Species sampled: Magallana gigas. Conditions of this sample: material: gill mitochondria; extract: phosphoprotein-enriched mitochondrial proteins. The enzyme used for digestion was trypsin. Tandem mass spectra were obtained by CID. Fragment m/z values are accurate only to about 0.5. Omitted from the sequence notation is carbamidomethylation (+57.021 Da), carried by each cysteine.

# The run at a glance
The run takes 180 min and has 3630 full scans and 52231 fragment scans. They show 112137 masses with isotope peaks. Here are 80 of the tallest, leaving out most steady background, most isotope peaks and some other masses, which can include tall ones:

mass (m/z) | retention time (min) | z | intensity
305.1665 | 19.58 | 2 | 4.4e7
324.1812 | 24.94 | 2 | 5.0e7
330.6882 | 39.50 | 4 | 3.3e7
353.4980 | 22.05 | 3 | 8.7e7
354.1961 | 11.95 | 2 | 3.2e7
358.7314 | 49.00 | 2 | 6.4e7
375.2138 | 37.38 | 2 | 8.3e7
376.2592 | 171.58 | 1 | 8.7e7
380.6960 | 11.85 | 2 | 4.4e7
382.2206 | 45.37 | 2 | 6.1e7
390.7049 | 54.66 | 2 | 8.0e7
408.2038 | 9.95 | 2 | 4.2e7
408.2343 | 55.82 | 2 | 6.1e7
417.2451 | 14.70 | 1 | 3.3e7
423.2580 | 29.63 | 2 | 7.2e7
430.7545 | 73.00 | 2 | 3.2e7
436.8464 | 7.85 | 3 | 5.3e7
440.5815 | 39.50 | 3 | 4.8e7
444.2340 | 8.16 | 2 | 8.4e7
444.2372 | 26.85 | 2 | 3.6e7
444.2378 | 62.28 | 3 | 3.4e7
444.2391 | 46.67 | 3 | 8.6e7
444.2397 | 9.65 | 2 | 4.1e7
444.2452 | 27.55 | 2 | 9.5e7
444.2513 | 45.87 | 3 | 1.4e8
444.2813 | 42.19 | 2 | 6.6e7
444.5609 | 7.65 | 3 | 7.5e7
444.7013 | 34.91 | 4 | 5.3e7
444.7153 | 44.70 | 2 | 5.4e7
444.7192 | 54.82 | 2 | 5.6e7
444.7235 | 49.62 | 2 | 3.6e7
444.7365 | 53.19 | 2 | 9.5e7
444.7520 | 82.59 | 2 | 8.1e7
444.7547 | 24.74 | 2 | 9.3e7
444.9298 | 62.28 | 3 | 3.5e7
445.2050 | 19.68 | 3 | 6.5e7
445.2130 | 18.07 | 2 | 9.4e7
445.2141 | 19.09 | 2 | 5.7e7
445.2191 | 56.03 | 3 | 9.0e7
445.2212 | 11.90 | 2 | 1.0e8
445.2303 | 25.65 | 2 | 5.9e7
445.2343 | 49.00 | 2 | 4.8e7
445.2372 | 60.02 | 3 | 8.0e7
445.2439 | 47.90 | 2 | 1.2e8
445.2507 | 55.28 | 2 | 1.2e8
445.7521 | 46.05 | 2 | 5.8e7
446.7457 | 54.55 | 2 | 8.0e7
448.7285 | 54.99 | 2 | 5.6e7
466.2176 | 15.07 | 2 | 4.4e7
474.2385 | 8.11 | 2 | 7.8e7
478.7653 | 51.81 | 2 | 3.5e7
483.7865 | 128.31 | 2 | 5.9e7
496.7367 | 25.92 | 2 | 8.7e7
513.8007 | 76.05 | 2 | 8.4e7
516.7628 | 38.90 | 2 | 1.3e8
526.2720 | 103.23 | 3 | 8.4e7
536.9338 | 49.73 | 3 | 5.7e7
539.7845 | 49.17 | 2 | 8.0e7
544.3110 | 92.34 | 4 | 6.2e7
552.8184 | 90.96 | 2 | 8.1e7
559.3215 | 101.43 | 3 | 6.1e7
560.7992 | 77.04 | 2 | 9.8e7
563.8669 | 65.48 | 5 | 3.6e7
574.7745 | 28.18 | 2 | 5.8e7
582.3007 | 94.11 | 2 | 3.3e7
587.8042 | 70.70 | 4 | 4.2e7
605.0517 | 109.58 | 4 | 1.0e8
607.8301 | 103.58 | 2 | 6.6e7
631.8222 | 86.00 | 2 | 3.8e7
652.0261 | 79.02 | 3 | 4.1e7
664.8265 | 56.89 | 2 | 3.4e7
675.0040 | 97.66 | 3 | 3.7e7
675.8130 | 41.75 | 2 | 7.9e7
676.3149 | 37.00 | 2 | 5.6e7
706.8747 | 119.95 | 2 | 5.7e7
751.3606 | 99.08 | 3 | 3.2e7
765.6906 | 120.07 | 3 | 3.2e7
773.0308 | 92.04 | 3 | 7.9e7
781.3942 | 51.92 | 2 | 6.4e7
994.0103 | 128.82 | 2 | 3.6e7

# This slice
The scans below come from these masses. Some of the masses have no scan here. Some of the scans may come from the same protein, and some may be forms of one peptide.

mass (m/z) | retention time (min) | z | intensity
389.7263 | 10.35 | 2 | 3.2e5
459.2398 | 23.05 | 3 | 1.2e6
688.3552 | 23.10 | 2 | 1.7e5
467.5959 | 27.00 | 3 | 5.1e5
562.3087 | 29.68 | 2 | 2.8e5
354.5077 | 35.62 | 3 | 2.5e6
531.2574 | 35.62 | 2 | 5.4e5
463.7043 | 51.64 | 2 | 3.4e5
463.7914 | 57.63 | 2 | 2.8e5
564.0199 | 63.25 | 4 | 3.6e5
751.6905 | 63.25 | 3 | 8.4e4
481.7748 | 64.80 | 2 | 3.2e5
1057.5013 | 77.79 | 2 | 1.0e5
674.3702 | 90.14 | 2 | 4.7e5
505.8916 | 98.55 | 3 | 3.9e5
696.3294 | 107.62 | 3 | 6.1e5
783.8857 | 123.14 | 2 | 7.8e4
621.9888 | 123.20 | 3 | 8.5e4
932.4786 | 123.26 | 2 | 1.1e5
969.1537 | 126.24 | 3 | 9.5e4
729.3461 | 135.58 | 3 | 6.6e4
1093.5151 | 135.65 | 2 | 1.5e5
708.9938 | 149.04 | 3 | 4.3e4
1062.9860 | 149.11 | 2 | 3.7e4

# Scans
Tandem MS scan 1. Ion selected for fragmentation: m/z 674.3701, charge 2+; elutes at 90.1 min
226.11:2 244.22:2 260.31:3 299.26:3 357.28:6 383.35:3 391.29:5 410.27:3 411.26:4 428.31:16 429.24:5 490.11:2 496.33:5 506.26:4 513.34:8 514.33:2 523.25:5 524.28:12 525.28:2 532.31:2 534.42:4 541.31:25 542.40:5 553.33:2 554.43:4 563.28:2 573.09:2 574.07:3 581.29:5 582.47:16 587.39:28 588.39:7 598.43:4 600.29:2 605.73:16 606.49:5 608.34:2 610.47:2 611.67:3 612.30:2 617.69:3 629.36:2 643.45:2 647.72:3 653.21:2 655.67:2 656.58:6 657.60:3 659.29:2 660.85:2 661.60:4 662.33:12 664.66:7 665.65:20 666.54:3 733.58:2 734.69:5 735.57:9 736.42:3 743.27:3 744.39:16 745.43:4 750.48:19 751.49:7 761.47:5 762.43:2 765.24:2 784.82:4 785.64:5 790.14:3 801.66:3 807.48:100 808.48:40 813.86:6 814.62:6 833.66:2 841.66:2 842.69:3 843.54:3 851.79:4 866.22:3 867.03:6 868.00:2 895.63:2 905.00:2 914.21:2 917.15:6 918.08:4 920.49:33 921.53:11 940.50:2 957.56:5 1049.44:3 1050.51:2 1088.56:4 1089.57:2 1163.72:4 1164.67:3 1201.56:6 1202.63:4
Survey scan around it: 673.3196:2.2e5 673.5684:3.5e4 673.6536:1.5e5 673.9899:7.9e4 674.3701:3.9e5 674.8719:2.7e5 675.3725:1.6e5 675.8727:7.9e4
Peak labels:
260.31 → y2
299.26 → b3
391.29 → y3
410.27 → b4-H2O
411.26 → b4-NH3
428.31 → b4
429.24 → b4 M+1
513.34 → a5
523.25 → b5-H2O
524.28 → b5-NH3
541.31 → b5
542.40 → b5 M+1
581.29 → b6-NH3
582.47 → y10++
587.39 → y5
588.39 → y5 M+1
598.43 → b6
665.65 → prec-H2O++
744.39 → b7-NH3
745.43 → b7-NH3 M+1
750.48 → y6
751.49 → y6 M+1
761.47 → b7
762.43 → b7 M+1
807.48 → y7
808.48 → y7 M+1
920.49 → y8
921.53 → y8 M+1
957.56 → b9
1088.56 → b10
1089.57 → b10 M+1
1163.72 → y10
1164.67 → y10 M+1
1201.56 → b11
1202.63 → b11 M+1
Potential peptides:
1) LANEIGYPVMIK (prob. 0.99)

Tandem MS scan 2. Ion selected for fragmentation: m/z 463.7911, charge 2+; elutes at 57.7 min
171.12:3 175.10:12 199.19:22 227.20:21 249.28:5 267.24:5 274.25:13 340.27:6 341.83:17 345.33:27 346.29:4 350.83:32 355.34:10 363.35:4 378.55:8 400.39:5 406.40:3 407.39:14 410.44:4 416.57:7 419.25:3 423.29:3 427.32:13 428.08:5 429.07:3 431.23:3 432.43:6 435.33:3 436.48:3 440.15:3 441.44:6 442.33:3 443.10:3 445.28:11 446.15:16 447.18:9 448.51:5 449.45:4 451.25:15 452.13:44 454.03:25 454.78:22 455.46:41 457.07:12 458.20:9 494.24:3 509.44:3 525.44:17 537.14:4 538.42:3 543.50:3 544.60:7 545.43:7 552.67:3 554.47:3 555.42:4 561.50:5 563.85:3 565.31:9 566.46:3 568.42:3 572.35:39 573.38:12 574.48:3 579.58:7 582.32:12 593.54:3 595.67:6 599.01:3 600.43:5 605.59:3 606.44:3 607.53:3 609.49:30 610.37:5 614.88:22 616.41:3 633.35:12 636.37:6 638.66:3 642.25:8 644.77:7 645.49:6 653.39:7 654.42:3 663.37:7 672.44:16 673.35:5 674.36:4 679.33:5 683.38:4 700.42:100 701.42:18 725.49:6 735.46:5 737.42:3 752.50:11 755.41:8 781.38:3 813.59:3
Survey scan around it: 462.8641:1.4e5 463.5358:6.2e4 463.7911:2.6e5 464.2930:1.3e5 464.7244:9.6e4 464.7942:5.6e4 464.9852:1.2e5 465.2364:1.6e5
Peak labels:
175.10 → y1
199.19 → a2
227.20 → b2
274.25 → y2
345.33 → y3
350.83 → y6++
355.34 → b3
407.39 → y7++
451.25 → b4-H2O
565.31 → b5-NH3
566.46 → b5-NH3 M+1
572.35 → y5
573.38 → y5 M+1
582.32 → b5
636.37 → b6-NH3
653.39 → b6
654.42 → b6 M+1
683.38 → y6-NH3
700.42 → y6
701.42 → y6 M+1
735.46 → b7-NH3
752.50 → b7
813.59 → y7
Potential peptides:
1) LLQNLAVR (prob. 0.98)

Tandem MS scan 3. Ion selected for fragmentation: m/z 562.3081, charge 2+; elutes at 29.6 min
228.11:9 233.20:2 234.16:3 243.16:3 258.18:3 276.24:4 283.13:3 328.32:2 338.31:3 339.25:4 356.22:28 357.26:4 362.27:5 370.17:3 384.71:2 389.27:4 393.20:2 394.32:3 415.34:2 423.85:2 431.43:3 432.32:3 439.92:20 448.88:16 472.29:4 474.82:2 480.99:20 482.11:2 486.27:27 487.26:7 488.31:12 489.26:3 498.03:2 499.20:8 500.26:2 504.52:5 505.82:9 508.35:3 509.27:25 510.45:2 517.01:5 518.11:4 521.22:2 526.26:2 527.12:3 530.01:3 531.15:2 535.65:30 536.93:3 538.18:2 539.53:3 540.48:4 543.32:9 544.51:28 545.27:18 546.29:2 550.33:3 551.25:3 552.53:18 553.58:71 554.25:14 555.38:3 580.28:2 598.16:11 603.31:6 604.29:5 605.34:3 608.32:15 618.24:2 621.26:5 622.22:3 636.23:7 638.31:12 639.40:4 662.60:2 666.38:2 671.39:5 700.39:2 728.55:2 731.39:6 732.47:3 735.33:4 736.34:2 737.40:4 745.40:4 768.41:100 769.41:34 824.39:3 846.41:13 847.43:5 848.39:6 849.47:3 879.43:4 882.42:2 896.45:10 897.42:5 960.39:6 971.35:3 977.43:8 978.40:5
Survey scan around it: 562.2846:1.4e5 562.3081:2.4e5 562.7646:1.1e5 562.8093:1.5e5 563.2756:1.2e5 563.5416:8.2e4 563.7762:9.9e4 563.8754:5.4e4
Peak labels:
228.11 → b2
258.18 → y2-H2O
339.25 → b3-NH3
356.22 → b3
357.26 → b3 M+1
389.27 → y3
439.92 → y8-H2O++
448.88 → y8++
486.27 → y4
487.26 → y4 M+1
505.82 → y9++
553.58 → prec-H2O++
554.25 → prec-NH3++
621.26 → b6-NH3
622.22 → b6-NH3 M+1
638.31 → b6
639.40 → b6 M+1
671.39 → y6
735.33 → b7
736.34 → b7 M+1
768.41 → y7
769.41 → y7 M+1
848.39 → b8
849.47 → b8 M+1
879.43 → y8-NH3
896.45 → y8
897.42 → y8 M+1
977.43 → b9
978.40 → b9 M+1
Potential peptides:
1) INQPGQPLEK (prob. 0.99)

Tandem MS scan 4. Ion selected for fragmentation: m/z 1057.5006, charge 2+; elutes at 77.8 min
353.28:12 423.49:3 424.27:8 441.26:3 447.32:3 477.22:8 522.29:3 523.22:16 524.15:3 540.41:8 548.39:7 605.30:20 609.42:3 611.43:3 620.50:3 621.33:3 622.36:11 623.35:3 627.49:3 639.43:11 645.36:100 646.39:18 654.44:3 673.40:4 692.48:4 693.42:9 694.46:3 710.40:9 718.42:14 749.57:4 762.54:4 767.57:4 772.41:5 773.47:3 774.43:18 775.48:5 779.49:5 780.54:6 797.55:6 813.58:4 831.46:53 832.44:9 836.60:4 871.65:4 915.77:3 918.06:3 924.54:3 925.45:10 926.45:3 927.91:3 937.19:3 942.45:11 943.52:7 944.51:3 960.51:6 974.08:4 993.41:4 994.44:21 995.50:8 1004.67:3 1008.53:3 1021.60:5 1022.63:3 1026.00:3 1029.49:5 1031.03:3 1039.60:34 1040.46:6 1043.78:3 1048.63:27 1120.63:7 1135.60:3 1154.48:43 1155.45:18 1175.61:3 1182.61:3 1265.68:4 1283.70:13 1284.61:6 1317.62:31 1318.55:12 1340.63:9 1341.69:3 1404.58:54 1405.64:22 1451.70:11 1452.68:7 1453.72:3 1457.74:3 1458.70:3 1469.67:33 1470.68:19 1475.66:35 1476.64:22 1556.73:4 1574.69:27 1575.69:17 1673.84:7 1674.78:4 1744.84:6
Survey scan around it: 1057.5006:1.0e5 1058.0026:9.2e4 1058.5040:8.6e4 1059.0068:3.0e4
Peak labels:
353.28 → b3-NH3
424.27 → b4-NH3
441.26 → b4
447.32 → y4
522.29 → b5-H2O
523.22 → b5-NH3
524.15 → b5-NH3 M+1
540.41 → b5
548.39 → y5
611.43 → a6
621.33 → b6-H2O
622.36 → b6-NH3
623.35 → b6-NH3 M+1
639.43 → b6
645.36 → y6
646.39 → y6 M+1
692.48 → b7-H2O
693.42 → b7-NH3
694.46 → b7-NH3 M+1
710.40 → b7
774.43 → y7
775.48 → y7 M+1
779.49 → b8-H2O
780.54 → b8-NH3
797.55 → b8
831.46 → y8
832.44 → y8 M+1
942.45 → b9-H2O
960.51 → b9
994.44 → y9
995.50 → y9 M+1
1048.63 → prec-H2O++
1120.63 → b10
1154.48 → y10
1155.45 → y10 M+1
1265.68 → b11-H2O
1283.70 → b11
1284.61 → b11 M+1
1317.62 → y11
1318.55 → y11 M+1
1340.63 → b12
1341.69 → b12 M+1
1404.58 → y12
1405.64 → y12 M+1
1451.70 → b13-H2O
1469.67 → b13
1470.68 → b13 M+1
1475.66 → y13
1476.64 → y13 M+1
1556.73 → y14-H2O
1574.69 → y14
1575.69 → y14 M+1
1673.84 → y15
1674.78 → y15 M+1
1744.84 → y16
Potential peptides:
1) QIQAVVASYCYGEPTSGQR (prob. 0.99)

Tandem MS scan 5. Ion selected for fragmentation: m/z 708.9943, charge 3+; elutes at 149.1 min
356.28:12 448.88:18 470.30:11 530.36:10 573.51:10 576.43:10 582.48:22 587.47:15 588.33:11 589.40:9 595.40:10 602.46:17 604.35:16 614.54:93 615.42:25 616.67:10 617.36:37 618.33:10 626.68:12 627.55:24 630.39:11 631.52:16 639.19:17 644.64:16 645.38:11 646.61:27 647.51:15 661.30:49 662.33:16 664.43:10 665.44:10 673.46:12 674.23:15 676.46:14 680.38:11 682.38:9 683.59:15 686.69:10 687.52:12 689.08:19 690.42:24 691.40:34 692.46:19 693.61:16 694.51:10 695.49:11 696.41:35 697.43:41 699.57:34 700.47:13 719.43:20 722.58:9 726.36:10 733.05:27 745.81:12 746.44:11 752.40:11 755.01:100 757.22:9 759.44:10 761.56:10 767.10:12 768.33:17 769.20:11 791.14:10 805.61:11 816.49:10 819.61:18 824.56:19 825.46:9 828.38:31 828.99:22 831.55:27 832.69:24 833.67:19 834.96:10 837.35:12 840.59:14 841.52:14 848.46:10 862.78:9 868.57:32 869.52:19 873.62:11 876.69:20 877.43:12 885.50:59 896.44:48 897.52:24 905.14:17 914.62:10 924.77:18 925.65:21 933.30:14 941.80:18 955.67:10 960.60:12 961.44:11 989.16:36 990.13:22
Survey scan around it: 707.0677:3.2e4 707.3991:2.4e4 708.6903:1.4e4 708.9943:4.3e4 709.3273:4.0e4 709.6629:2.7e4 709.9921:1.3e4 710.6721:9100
Peak labels:
356.28 → b3
470.30 → b4
530.36 → y10++
582.48 → b10++
604.35 → y5
617.36 → b5
618.33 → b5 M+1
661.30 → y6
662.33 → y6 M+1
674.23 → b6
676.46 → b12++
726.36 → y13++
733.05 → b13++
755.01 → y14++
761.56 → b14++
828.38 → y15++
831.55 → y8
837.35 → b7
885.50 → y16++
Potential peptides:
1) (ac)-AELNFGYDNPMGLGSNDLR (prob. 0.99)

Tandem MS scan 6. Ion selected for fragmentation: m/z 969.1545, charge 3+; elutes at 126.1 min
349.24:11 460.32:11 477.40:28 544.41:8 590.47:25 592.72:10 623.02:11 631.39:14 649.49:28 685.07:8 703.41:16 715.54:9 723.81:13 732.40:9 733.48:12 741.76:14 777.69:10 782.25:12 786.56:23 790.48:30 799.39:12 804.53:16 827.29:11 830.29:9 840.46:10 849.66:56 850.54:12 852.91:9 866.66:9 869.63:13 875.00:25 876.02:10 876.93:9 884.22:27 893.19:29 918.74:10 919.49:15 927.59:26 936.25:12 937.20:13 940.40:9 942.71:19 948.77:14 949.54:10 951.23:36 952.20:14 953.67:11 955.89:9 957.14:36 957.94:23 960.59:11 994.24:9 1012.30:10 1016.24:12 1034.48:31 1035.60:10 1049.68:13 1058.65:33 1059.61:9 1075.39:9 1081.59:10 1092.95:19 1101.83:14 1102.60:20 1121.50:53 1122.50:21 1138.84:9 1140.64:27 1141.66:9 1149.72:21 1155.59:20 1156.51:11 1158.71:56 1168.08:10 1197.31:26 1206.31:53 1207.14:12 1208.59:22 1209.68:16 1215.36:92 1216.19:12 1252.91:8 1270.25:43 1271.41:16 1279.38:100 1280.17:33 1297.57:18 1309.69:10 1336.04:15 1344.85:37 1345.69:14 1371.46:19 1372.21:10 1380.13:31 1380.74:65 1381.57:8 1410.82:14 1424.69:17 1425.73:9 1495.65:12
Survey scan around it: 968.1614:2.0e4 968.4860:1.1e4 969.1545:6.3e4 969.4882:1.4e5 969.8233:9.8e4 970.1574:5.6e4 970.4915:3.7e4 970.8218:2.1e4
Peak labels:
349.24 → y3
460.32 → y8++ or y4-NH3
477.40 → y4
544.41 → b5
590.47 → y5
649.49 → b12++
703.41 → y6
741.76 → b14++
786.56 → b7
790.48 → y7
849.66 → b16++
893.19 → b17++
919.49 → y8
994.24 → b19++
1034.48 → y9
1035.60 → y9 M+1
1058.65 → b20++
1121.50 → y10
1122.50 → y10 M+1
1158.71 → b22++
1206.31 → b23-H2O++
1208.59 → y11
1209.68 → y11 M+1
1215.36 → b23++
1270.25 → b24-H2O++
1279.38 → b24++
1297.57 → b12
1309.69 → y12
1344.85 → b25++
1380.13 → b26++
1410.82 → b13
1424.69 → y13
1425.73 → y13 M+1
1495.65 → y14
Potential peptides:
1) RTGNDLESTPIIIADTSSDESLLQMAK (prob. 0.99)

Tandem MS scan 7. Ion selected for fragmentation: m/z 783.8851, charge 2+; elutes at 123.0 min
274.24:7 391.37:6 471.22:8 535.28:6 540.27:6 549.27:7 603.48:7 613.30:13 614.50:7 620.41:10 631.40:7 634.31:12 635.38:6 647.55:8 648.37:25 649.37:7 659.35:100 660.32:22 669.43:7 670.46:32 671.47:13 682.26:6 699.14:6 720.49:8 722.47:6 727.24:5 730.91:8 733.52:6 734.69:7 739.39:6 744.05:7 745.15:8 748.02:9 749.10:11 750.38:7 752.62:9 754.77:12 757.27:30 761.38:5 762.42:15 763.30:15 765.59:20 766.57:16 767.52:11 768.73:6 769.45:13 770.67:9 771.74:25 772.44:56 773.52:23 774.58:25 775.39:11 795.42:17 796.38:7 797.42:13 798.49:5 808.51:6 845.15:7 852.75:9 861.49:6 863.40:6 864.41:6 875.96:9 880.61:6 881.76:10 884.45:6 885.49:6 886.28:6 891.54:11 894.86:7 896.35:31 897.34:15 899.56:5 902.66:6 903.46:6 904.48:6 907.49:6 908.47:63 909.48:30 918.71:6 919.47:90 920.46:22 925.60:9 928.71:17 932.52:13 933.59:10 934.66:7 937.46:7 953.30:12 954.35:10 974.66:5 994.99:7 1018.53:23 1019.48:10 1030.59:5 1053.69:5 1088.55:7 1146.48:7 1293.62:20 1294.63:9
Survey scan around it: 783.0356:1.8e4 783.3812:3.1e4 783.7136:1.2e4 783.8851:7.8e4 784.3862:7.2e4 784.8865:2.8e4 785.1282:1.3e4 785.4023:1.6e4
Peak labels:
274.24 → b2
549.27 → b4
620.41 → a5
631.40 → b5-NH3
647.55 → y11++
648.37 → b5
649.37 → b5 M+1
659.35 → y6
660.32 → y6 M+1
772.44 → y7
773.52 → y7 M+1
795.42 → b6
796.38 → b6 M+1
891.54 → b7-NH3
908.47 → b7
909.48 → b7 M+1
919.47 → y8
920.46 → y8 M+1
1018.53 → y9
1019.48 → y9 M+1
1293.62 → y11
1294.63 → y11 M+1
Potential peptides:
1) LCFQVFLPDENGK (prob. 0.99)

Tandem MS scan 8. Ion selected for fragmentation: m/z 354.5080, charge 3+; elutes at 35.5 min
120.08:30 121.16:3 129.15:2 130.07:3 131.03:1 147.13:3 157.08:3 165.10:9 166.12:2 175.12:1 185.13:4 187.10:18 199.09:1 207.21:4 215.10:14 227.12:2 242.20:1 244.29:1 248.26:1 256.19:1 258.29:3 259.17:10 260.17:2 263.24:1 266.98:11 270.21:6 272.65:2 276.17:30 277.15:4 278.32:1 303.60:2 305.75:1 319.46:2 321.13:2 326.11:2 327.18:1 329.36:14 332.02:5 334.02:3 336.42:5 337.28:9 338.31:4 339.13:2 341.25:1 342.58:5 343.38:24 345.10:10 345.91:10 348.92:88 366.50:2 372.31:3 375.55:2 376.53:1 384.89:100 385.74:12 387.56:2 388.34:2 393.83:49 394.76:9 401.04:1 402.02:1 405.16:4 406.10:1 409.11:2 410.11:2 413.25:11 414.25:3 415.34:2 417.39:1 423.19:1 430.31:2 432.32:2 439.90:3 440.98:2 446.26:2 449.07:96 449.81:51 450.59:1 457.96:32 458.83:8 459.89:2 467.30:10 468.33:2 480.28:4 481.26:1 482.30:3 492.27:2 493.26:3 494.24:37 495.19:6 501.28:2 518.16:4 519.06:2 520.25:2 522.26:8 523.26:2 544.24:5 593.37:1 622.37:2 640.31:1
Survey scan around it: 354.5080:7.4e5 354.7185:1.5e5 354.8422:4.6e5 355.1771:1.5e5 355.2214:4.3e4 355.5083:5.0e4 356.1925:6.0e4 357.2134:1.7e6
Peak labels:
120.08 → immonium F
147.13 → y1
259.17 → b2-NH3 or y2-NH3
276.17 → y2 or b2
329.36 → y5++
348.92 → prec-H2O+++
384.89 → b6-H2O++ or y6-H2O++
393.83 → y6++ or b6++
405.16 → b3
406.10 → b3 M+1
413.25 → y3
414.25 → y3 M+1
457.96 → y7++
518.16 → b4
519.06 → b4 M+1
544.24 → y4
Potential peptides:
1) FQELMHEK (prob. 0.99)

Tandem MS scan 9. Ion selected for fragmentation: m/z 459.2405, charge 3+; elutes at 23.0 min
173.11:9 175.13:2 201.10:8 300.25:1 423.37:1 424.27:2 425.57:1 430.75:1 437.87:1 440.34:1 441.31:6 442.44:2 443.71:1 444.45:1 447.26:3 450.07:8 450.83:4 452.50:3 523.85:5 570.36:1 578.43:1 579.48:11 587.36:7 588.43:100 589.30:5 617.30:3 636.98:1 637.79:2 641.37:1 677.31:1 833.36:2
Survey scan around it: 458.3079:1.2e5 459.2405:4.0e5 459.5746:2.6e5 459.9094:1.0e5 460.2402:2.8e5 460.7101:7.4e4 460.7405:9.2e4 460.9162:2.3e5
Peak labels:
173.11 → a2
201.10 → b2
523.85 → y10++
579.48 → y11-H2O++
588.43 → y11++
617.30 → b6
Potential peptides:
1) TVESVTTTSVSHK (prob. 0.90)

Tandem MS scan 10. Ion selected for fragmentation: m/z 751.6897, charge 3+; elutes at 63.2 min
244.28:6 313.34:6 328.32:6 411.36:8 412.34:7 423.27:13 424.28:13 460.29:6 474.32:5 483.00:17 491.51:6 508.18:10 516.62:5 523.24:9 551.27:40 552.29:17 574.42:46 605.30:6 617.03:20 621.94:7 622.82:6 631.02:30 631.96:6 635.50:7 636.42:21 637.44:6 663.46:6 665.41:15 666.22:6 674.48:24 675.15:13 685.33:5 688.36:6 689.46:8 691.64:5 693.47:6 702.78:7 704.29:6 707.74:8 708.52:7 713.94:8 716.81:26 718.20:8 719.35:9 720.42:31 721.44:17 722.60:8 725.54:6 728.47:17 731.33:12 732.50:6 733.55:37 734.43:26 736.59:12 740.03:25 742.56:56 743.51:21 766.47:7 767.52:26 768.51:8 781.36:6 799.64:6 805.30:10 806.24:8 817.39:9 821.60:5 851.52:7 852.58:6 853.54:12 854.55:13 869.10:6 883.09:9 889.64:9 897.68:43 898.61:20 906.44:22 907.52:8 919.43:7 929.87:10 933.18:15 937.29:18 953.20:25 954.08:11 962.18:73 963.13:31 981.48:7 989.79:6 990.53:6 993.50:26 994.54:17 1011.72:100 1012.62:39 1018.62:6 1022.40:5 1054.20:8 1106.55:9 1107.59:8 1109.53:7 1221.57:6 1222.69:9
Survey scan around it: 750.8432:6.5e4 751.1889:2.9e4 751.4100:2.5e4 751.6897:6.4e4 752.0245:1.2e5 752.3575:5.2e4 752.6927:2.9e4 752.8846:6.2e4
Peak labels:
552.29 → y4
574.42 → b11++
605.30 → y5-H2O
631.02 → b12++
665.41 → b13-H2O++
674.48 → b13++
702.78 → b14++
720.42 → y6
721.44 → y6 M+1
736.59 → y13++
767.52 → b15++
851.52 → b17++
869.10 → y16++
897.68 → y17++
906.44 → y8
907.52 → y8 M+1
919.43 → b9
933.18 → b18++
962.18 → y18++
993.50 → y9
994.54 → y9 M+1
1011.72 → y19++
1054.20 → b20++
1106.55 → y10
1221.57 → y11
Potential peptides:
1) ACVEGGAHHLDISGEPAYIEK (prob. 0.99)

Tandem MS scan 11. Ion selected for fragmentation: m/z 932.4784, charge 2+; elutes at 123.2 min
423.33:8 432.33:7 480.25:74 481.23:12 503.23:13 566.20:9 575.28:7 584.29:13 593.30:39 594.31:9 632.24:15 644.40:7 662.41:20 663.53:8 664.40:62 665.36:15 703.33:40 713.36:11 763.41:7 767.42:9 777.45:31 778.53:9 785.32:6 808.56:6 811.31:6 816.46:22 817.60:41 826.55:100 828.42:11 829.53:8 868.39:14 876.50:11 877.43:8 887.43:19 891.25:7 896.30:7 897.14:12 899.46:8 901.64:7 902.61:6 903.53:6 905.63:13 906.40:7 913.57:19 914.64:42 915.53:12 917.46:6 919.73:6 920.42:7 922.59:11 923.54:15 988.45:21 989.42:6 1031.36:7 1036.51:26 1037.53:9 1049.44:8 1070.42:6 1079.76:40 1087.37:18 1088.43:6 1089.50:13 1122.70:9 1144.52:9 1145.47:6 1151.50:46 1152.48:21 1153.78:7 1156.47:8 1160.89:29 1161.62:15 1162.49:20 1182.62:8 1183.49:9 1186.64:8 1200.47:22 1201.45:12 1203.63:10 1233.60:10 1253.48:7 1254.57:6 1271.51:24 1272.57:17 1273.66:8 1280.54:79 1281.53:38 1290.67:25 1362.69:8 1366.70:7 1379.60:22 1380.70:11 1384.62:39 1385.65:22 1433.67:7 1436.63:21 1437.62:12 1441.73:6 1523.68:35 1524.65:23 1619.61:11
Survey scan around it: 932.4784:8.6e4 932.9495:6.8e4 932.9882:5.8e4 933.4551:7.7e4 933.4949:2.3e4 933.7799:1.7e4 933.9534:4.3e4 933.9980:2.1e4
Peak labels:
423.33 → y3
480.25 → y4
481.23 → y4 M+1
566.20 → b6-H2O
575.28 → y5-H2O
584.29 → b6
593.30 → y5
594.31 → y5 M+1
664.40 → y6
665.36 → y6 M+1
713.36 → b7
777.45 → y7
778.53 → y7 M+1
811.31 → b8-NH3
826.55 → y15++
828.42 → b8
876.50 → y8
877.43 → y8 M+1
923.54 → prec-H2O++
988.45 → b9
989.42 → b9 M+1
1036.51 → y9
1037.53 → y9 M+1
1070.42 → b10-NH3
1087.37 → b10
1088.43 → b10 M+1
1151.50 → y10
1152.48 → y10 M+1
1182.62 → b11-H2O
1183.49 → b11-NH3
1200.47 → b11
1201.45 → b11 M+1
1253.48 → b12-H2O
1271.51 → b12
1272.57 → b12 M+1
1280.54 → y11
1281.53 → y11 M+1
1362.69 → y12-NH3
1366.70 → b13-H2O
1379.60 → y12
1380.70 → y12 M+1
1384.62 → b13
1385.65 → b13 M+1
1436.63 → y13
1437.62 → y13 M+1
1441.73 → b14
1523.68 → y14
1524.65 → y14 M+1
Potential peptides:
1) LVQSGVEDCVLALGFEK (prob. 0.99)

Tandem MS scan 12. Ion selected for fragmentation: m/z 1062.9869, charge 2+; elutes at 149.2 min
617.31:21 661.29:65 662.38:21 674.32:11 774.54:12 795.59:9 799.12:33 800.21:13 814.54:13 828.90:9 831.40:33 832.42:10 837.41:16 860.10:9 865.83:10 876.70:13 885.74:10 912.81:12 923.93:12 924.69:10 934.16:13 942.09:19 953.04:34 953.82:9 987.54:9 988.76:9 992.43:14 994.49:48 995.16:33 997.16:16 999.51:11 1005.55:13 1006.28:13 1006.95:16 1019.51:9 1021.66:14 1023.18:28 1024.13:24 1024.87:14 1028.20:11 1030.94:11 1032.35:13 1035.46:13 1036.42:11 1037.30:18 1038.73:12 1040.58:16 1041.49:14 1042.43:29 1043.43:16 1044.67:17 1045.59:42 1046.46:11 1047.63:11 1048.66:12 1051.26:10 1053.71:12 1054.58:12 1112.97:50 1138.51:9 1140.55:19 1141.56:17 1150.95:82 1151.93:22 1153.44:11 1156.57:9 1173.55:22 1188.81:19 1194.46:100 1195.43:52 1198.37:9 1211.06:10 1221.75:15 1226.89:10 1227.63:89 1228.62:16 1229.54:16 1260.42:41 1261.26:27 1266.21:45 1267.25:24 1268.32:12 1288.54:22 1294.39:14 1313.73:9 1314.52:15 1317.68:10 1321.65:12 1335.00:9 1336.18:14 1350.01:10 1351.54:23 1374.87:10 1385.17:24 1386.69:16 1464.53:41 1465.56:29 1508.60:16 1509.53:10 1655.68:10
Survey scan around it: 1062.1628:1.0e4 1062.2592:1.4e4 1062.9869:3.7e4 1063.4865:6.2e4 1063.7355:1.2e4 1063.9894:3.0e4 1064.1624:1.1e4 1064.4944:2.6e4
Same neutral mass as scan 5, at another charge and at about the same time. Shared peaks include that scan's b5, b6, b7, y6 and y8.
Peak labels:
617.31 → b5
661.29 → y6
662.38 → y6 M+1
674.32 → b6
831.40 → y8
832.42 → y8 M+1
837.41 → b7
942.09 → y17++
1042.43 → y10-NH3
1043.43 → y10-NH3 M+1
1173.55 → y11
1288.54 → y12
1351.54 → b12
1464.53 → b13
1465.56 → b13 M+1
1508.60 → y14
1509.53 → y14 M+1
1655.68 → y15
Potential peptides:
1) (ac)-AELNFGYDNPMGLGSNDLR (prob. 0.99)

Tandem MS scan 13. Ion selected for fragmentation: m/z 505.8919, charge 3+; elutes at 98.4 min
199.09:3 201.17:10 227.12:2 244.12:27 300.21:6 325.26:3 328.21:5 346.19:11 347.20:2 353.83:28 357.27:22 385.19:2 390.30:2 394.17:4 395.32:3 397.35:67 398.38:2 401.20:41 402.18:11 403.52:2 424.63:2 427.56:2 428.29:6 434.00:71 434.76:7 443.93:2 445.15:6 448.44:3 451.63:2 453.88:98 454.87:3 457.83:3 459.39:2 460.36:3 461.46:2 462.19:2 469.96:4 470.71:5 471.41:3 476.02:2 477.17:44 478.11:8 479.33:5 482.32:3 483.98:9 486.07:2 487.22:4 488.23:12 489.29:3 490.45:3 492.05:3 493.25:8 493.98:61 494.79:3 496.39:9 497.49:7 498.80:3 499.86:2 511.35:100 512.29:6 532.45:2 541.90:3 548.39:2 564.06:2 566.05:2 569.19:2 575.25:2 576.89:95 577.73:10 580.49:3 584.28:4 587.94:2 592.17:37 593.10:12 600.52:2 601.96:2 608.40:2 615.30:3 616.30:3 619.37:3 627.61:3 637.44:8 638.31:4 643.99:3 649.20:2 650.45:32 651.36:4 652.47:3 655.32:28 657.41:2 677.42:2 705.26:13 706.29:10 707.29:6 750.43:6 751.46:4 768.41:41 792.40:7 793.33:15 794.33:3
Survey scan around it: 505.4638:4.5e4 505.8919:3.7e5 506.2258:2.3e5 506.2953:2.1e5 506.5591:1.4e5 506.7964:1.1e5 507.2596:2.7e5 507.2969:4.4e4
Peak labels:
201.17 → y2-NH3
346.19 → b3-H2O
353.83 → y6++
397.35 → y7++
434.00 → y11+++ or b8++
453.88 → y8++
477.17 → b4-H2O
478.11 → b4-H2O M+1
511.35 → y9++
576.89 → y10++
592.17 → b5-H2O
593.10 → b5-H2O M+1
650.45 → y11++
705.26 → b6-H2O
793.33 → y7
794.33 → y7 M+1
Potential peptides:
1) ESFMDLSGYHMAK (prob. 0.99)

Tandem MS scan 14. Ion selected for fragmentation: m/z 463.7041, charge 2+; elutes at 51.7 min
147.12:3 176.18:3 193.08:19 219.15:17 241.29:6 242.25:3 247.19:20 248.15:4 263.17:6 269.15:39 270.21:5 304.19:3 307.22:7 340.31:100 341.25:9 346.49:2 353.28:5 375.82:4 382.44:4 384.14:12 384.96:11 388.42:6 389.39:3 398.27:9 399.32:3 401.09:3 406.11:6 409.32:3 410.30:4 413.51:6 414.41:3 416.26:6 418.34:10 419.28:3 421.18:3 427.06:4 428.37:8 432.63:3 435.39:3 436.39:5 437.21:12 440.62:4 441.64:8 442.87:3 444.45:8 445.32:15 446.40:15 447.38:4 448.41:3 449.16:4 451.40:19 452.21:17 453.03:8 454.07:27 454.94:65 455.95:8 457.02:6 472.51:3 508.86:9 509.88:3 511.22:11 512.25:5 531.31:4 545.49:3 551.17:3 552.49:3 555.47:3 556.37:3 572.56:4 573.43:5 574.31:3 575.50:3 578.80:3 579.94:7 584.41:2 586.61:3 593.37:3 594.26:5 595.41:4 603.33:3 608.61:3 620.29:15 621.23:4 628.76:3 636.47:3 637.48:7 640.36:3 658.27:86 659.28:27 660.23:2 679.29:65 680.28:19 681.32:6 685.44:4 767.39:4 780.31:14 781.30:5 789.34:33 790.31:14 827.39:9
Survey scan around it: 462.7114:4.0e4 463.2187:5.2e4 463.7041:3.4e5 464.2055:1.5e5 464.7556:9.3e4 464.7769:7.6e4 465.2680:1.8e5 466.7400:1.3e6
Peak labels:
147.12 → y1
269.15 → b2
307.22 → y2
398.27 → b3-H2O
399.32 → b3-H2O M+1
416.26 → b3
437.21 → y3-NH3
454.07 → y3
454.94 → prec-H2O++
511.22 → y4
620.29 → b5
621.23 → b5 M+1
658.27 → y5
659.28 → y5 M+1
780.31 → b6
781.30 → b6 M+1
789.34 → y6
790.31 → y6 M+1
Potential peptides:
1) HMFGFCK (prob. 0.99)

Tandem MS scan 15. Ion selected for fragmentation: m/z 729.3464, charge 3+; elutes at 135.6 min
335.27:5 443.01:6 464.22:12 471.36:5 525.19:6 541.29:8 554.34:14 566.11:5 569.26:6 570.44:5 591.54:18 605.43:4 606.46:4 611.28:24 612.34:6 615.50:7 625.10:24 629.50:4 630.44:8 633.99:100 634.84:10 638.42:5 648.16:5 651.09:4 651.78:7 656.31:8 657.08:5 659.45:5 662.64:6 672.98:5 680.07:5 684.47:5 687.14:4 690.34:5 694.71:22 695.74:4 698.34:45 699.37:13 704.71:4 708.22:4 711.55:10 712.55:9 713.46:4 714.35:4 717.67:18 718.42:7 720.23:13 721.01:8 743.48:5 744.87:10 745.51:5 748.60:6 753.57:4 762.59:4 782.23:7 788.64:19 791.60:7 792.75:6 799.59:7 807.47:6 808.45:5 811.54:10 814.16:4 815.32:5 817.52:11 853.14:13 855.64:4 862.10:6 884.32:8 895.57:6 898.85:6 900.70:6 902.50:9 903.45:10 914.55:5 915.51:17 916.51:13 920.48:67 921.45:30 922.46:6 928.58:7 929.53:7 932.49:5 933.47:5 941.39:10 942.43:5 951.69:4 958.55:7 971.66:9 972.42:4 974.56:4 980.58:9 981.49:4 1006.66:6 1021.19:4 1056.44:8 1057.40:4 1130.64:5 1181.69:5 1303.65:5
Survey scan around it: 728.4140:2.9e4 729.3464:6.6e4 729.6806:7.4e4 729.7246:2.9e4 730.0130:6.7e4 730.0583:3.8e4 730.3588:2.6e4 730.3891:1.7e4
Peak labels:
464.22 → y3
605.43 → b5
611.28 → y4
612.34 → y4 M+1
633.99 → y10++
690.34 → y11++
698.34 → y5
699.37 → y5 M+1
744.87 → b13++
788.64 → b14++
807.47 → b7
853.14 → b15-H2O++
884.32 → y6
902.50 → b8-H2O
903.45 → b8-NH3
920.48 → b8
921.45 → b8 M+1
941.39 → y7
942.43 → y7 M+1
971.66 → y16-H2O++
980.58 → y16++
1056.44 → y8
1057.40 → y8 M+1
1130.64 → b10
Potential peptides:
1) LLYSQSDIPIDGWSFECR (prob. 0.99)

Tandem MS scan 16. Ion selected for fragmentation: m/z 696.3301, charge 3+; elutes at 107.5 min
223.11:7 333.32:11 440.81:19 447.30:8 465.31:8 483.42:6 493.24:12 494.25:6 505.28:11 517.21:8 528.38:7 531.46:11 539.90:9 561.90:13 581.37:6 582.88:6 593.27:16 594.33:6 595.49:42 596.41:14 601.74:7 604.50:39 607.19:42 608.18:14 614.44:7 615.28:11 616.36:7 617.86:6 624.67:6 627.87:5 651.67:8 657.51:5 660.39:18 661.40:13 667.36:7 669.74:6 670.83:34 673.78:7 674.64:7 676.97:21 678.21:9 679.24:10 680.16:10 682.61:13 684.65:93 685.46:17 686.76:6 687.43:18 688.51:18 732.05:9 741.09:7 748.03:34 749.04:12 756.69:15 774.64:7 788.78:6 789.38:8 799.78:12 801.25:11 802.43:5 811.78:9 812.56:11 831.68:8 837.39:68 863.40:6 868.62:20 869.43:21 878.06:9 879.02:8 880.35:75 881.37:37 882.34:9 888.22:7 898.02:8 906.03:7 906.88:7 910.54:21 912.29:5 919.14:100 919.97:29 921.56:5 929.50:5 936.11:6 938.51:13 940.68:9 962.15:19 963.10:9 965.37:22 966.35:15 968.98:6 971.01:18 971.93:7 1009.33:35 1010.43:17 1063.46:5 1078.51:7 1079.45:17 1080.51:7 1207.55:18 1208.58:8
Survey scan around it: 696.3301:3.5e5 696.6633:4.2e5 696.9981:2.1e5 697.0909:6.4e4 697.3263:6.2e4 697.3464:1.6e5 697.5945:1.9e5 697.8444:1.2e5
Peak labels:
223.11 → a2
440.81 → y6++
465.31 → b4
483.42 → b9++
493.24 → y3
505.28 → y7++
539.90 → b10++
561.90 → y8++
593.27 → b5
594.33 → b5 M+1
595.49 → b11-H2O++
604.50 → b11++
607.19 → y4
608.18 → y4 M+1
670.83 → y10++
688.51 → b12-H2O++
748.03 → y12++
811.78 → y13++
868.62 → y14++
878.06 → b15++
880.35 → y6
881.37 → y6 M+1
919.14 → y15++
965.37 → b9
966.35 → b9 M+1
971.01 → b16++
1009.33 → y7
1010.43 → y7 M+1
1078.51 → b10
1207.55 → b11
1208.58 → b11 M+1
Potential peptides:
1) SYTLKPGSMIEWSNCWK (prob. 0.99)

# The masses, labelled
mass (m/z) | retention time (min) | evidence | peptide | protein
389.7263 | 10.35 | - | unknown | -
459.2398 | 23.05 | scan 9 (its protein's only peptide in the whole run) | TVESVTTTSVSHK | EXPERA domain-containing protein (K1QYY6) (rests on one peptide)
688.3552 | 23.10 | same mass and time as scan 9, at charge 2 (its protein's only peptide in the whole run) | TVESVTTTSVSHK | EXPERA domain-containing protein (K1QYY6) (rests on one peptide)
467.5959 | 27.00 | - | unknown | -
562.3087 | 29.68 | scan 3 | INQPGQPLEK | RHD domain-containing protein (A0A8W8IF18)
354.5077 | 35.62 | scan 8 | FQELMHEK | NIPSNAP domain-containing protein (A0A8W8KDJ5)
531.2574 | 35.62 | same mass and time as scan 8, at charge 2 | FQELMHEK | NIPSNAP domain-containing protein (A0A8W8KDJ5)
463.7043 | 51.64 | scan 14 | HMFGFCK | Sodium-dependent phosphate transport protein 2B (A0A8W8I6B1)
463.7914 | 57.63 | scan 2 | LLQNLAVR | RHD domain-containing protein (A0A8W8IF18)
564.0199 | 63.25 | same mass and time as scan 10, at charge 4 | ACVEGGAHHLDISGEPAYIEK | Saccharopine dehydrogenase NADP binding domain-containing protein (A0A8W8IFC2)
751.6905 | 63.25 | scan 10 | ACVEGGAHHLDISGEPAYIEK | Saccharopine dehydrogenase NADP binding domain-containing protein (A0A8W8IFC2)
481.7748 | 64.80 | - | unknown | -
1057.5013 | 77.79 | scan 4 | QIQAVVASYCYGEPTSGQR | Non-specific lipid-transfer protein (K1QII9)
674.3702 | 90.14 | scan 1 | LANEIGYPVMIK | Propionyl-CoA carboxylase alpha chain, mitochondrial (A0A8W8IXM5)
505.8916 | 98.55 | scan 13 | ESFMDLSGYHMAK | Non-specific lipid-transfer protein (K1QII9)
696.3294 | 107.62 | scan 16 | SYTLKPGSMIEWSNCWK | a variant or close relative of NIPSNAP domain-containing protein (A0A8W8KDJ5)
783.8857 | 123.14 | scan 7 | LCFQVFLPDENGK | RHD domain-containing protein (A0A8W8IF18)
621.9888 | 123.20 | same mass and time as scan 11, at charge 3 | LVQSGVEDCVLALGFEK | Non-specific lipid-transfer protein (K1QII9)
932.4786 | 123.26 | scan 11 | LVQSGVEDCVLALGFEK | Non-specific lipid-transfer protein (K1QII9)
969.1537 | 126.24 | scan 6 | RTGNDLESTPIIIADTSSDESLLQMAK | Saccharopine dehydrogenase NADP binding domain-containing protein (A0A8W8IFC2)
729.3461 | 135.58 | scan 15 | LLYSQSDIPIDGWSFECR | Propionyl-CoA carboxylase alpha chain, mitochondrial (A0A8W8IXM5)
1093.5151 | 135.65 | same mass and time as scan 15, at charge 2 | LLYSQSDIPIDGWSFECR | Propionyl-CoA carboxylase alpha chain, mitochondrial (A0A8W8IXM5)
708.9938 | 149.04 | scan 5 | (ac)-AELNFGYDNPMGLGSNDLR | RHD domain-containing protein (A0A8W8IF18)
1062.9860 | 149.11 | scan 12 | (ac)-AELNFGYDNPMGLGSNDLR | RHD domain-containing protein (A0A8W8IF18)

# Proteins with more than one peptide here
- Scans 1 and 15: 2 peptides of Propionyl-CoA carboxylase alpha chain, mitochondrial (A0A8W8IXM5, Magallana gigas). These scans cover residues 201-212 and 375-392 of its 721 residues.
- Scans 2, 3, 5, 7 and 12: 4 peptides of RHD domain-containing protein (A0A8W8IF18, Magallana gigas). These scans cover residues 51-69, 273-285, 530-537 and 547-556 of its 663 residues.
- Scans 4, 11 and 13: 3 peptides of Non-specific lipid-transfer protein (CGI_10023480, K1QII9, Magallana gigas). These scans cover residues 91-109, 141-157 and 312-324 of its 467 residues.
- Scans 6 and 10: 2 peptides of Saccharopine dehydrogenase NADP binding domain-containing protein (A0A8W8IFC2, Magallana gigas). These scans cover residues 57-83 and 105-125 of its 420 residues.
- Scans 8 and 16: 2 peptides of NIPSNAP domain-containing protein (A0A8W8KDJ5, Magallana gigas) or of its close relatives.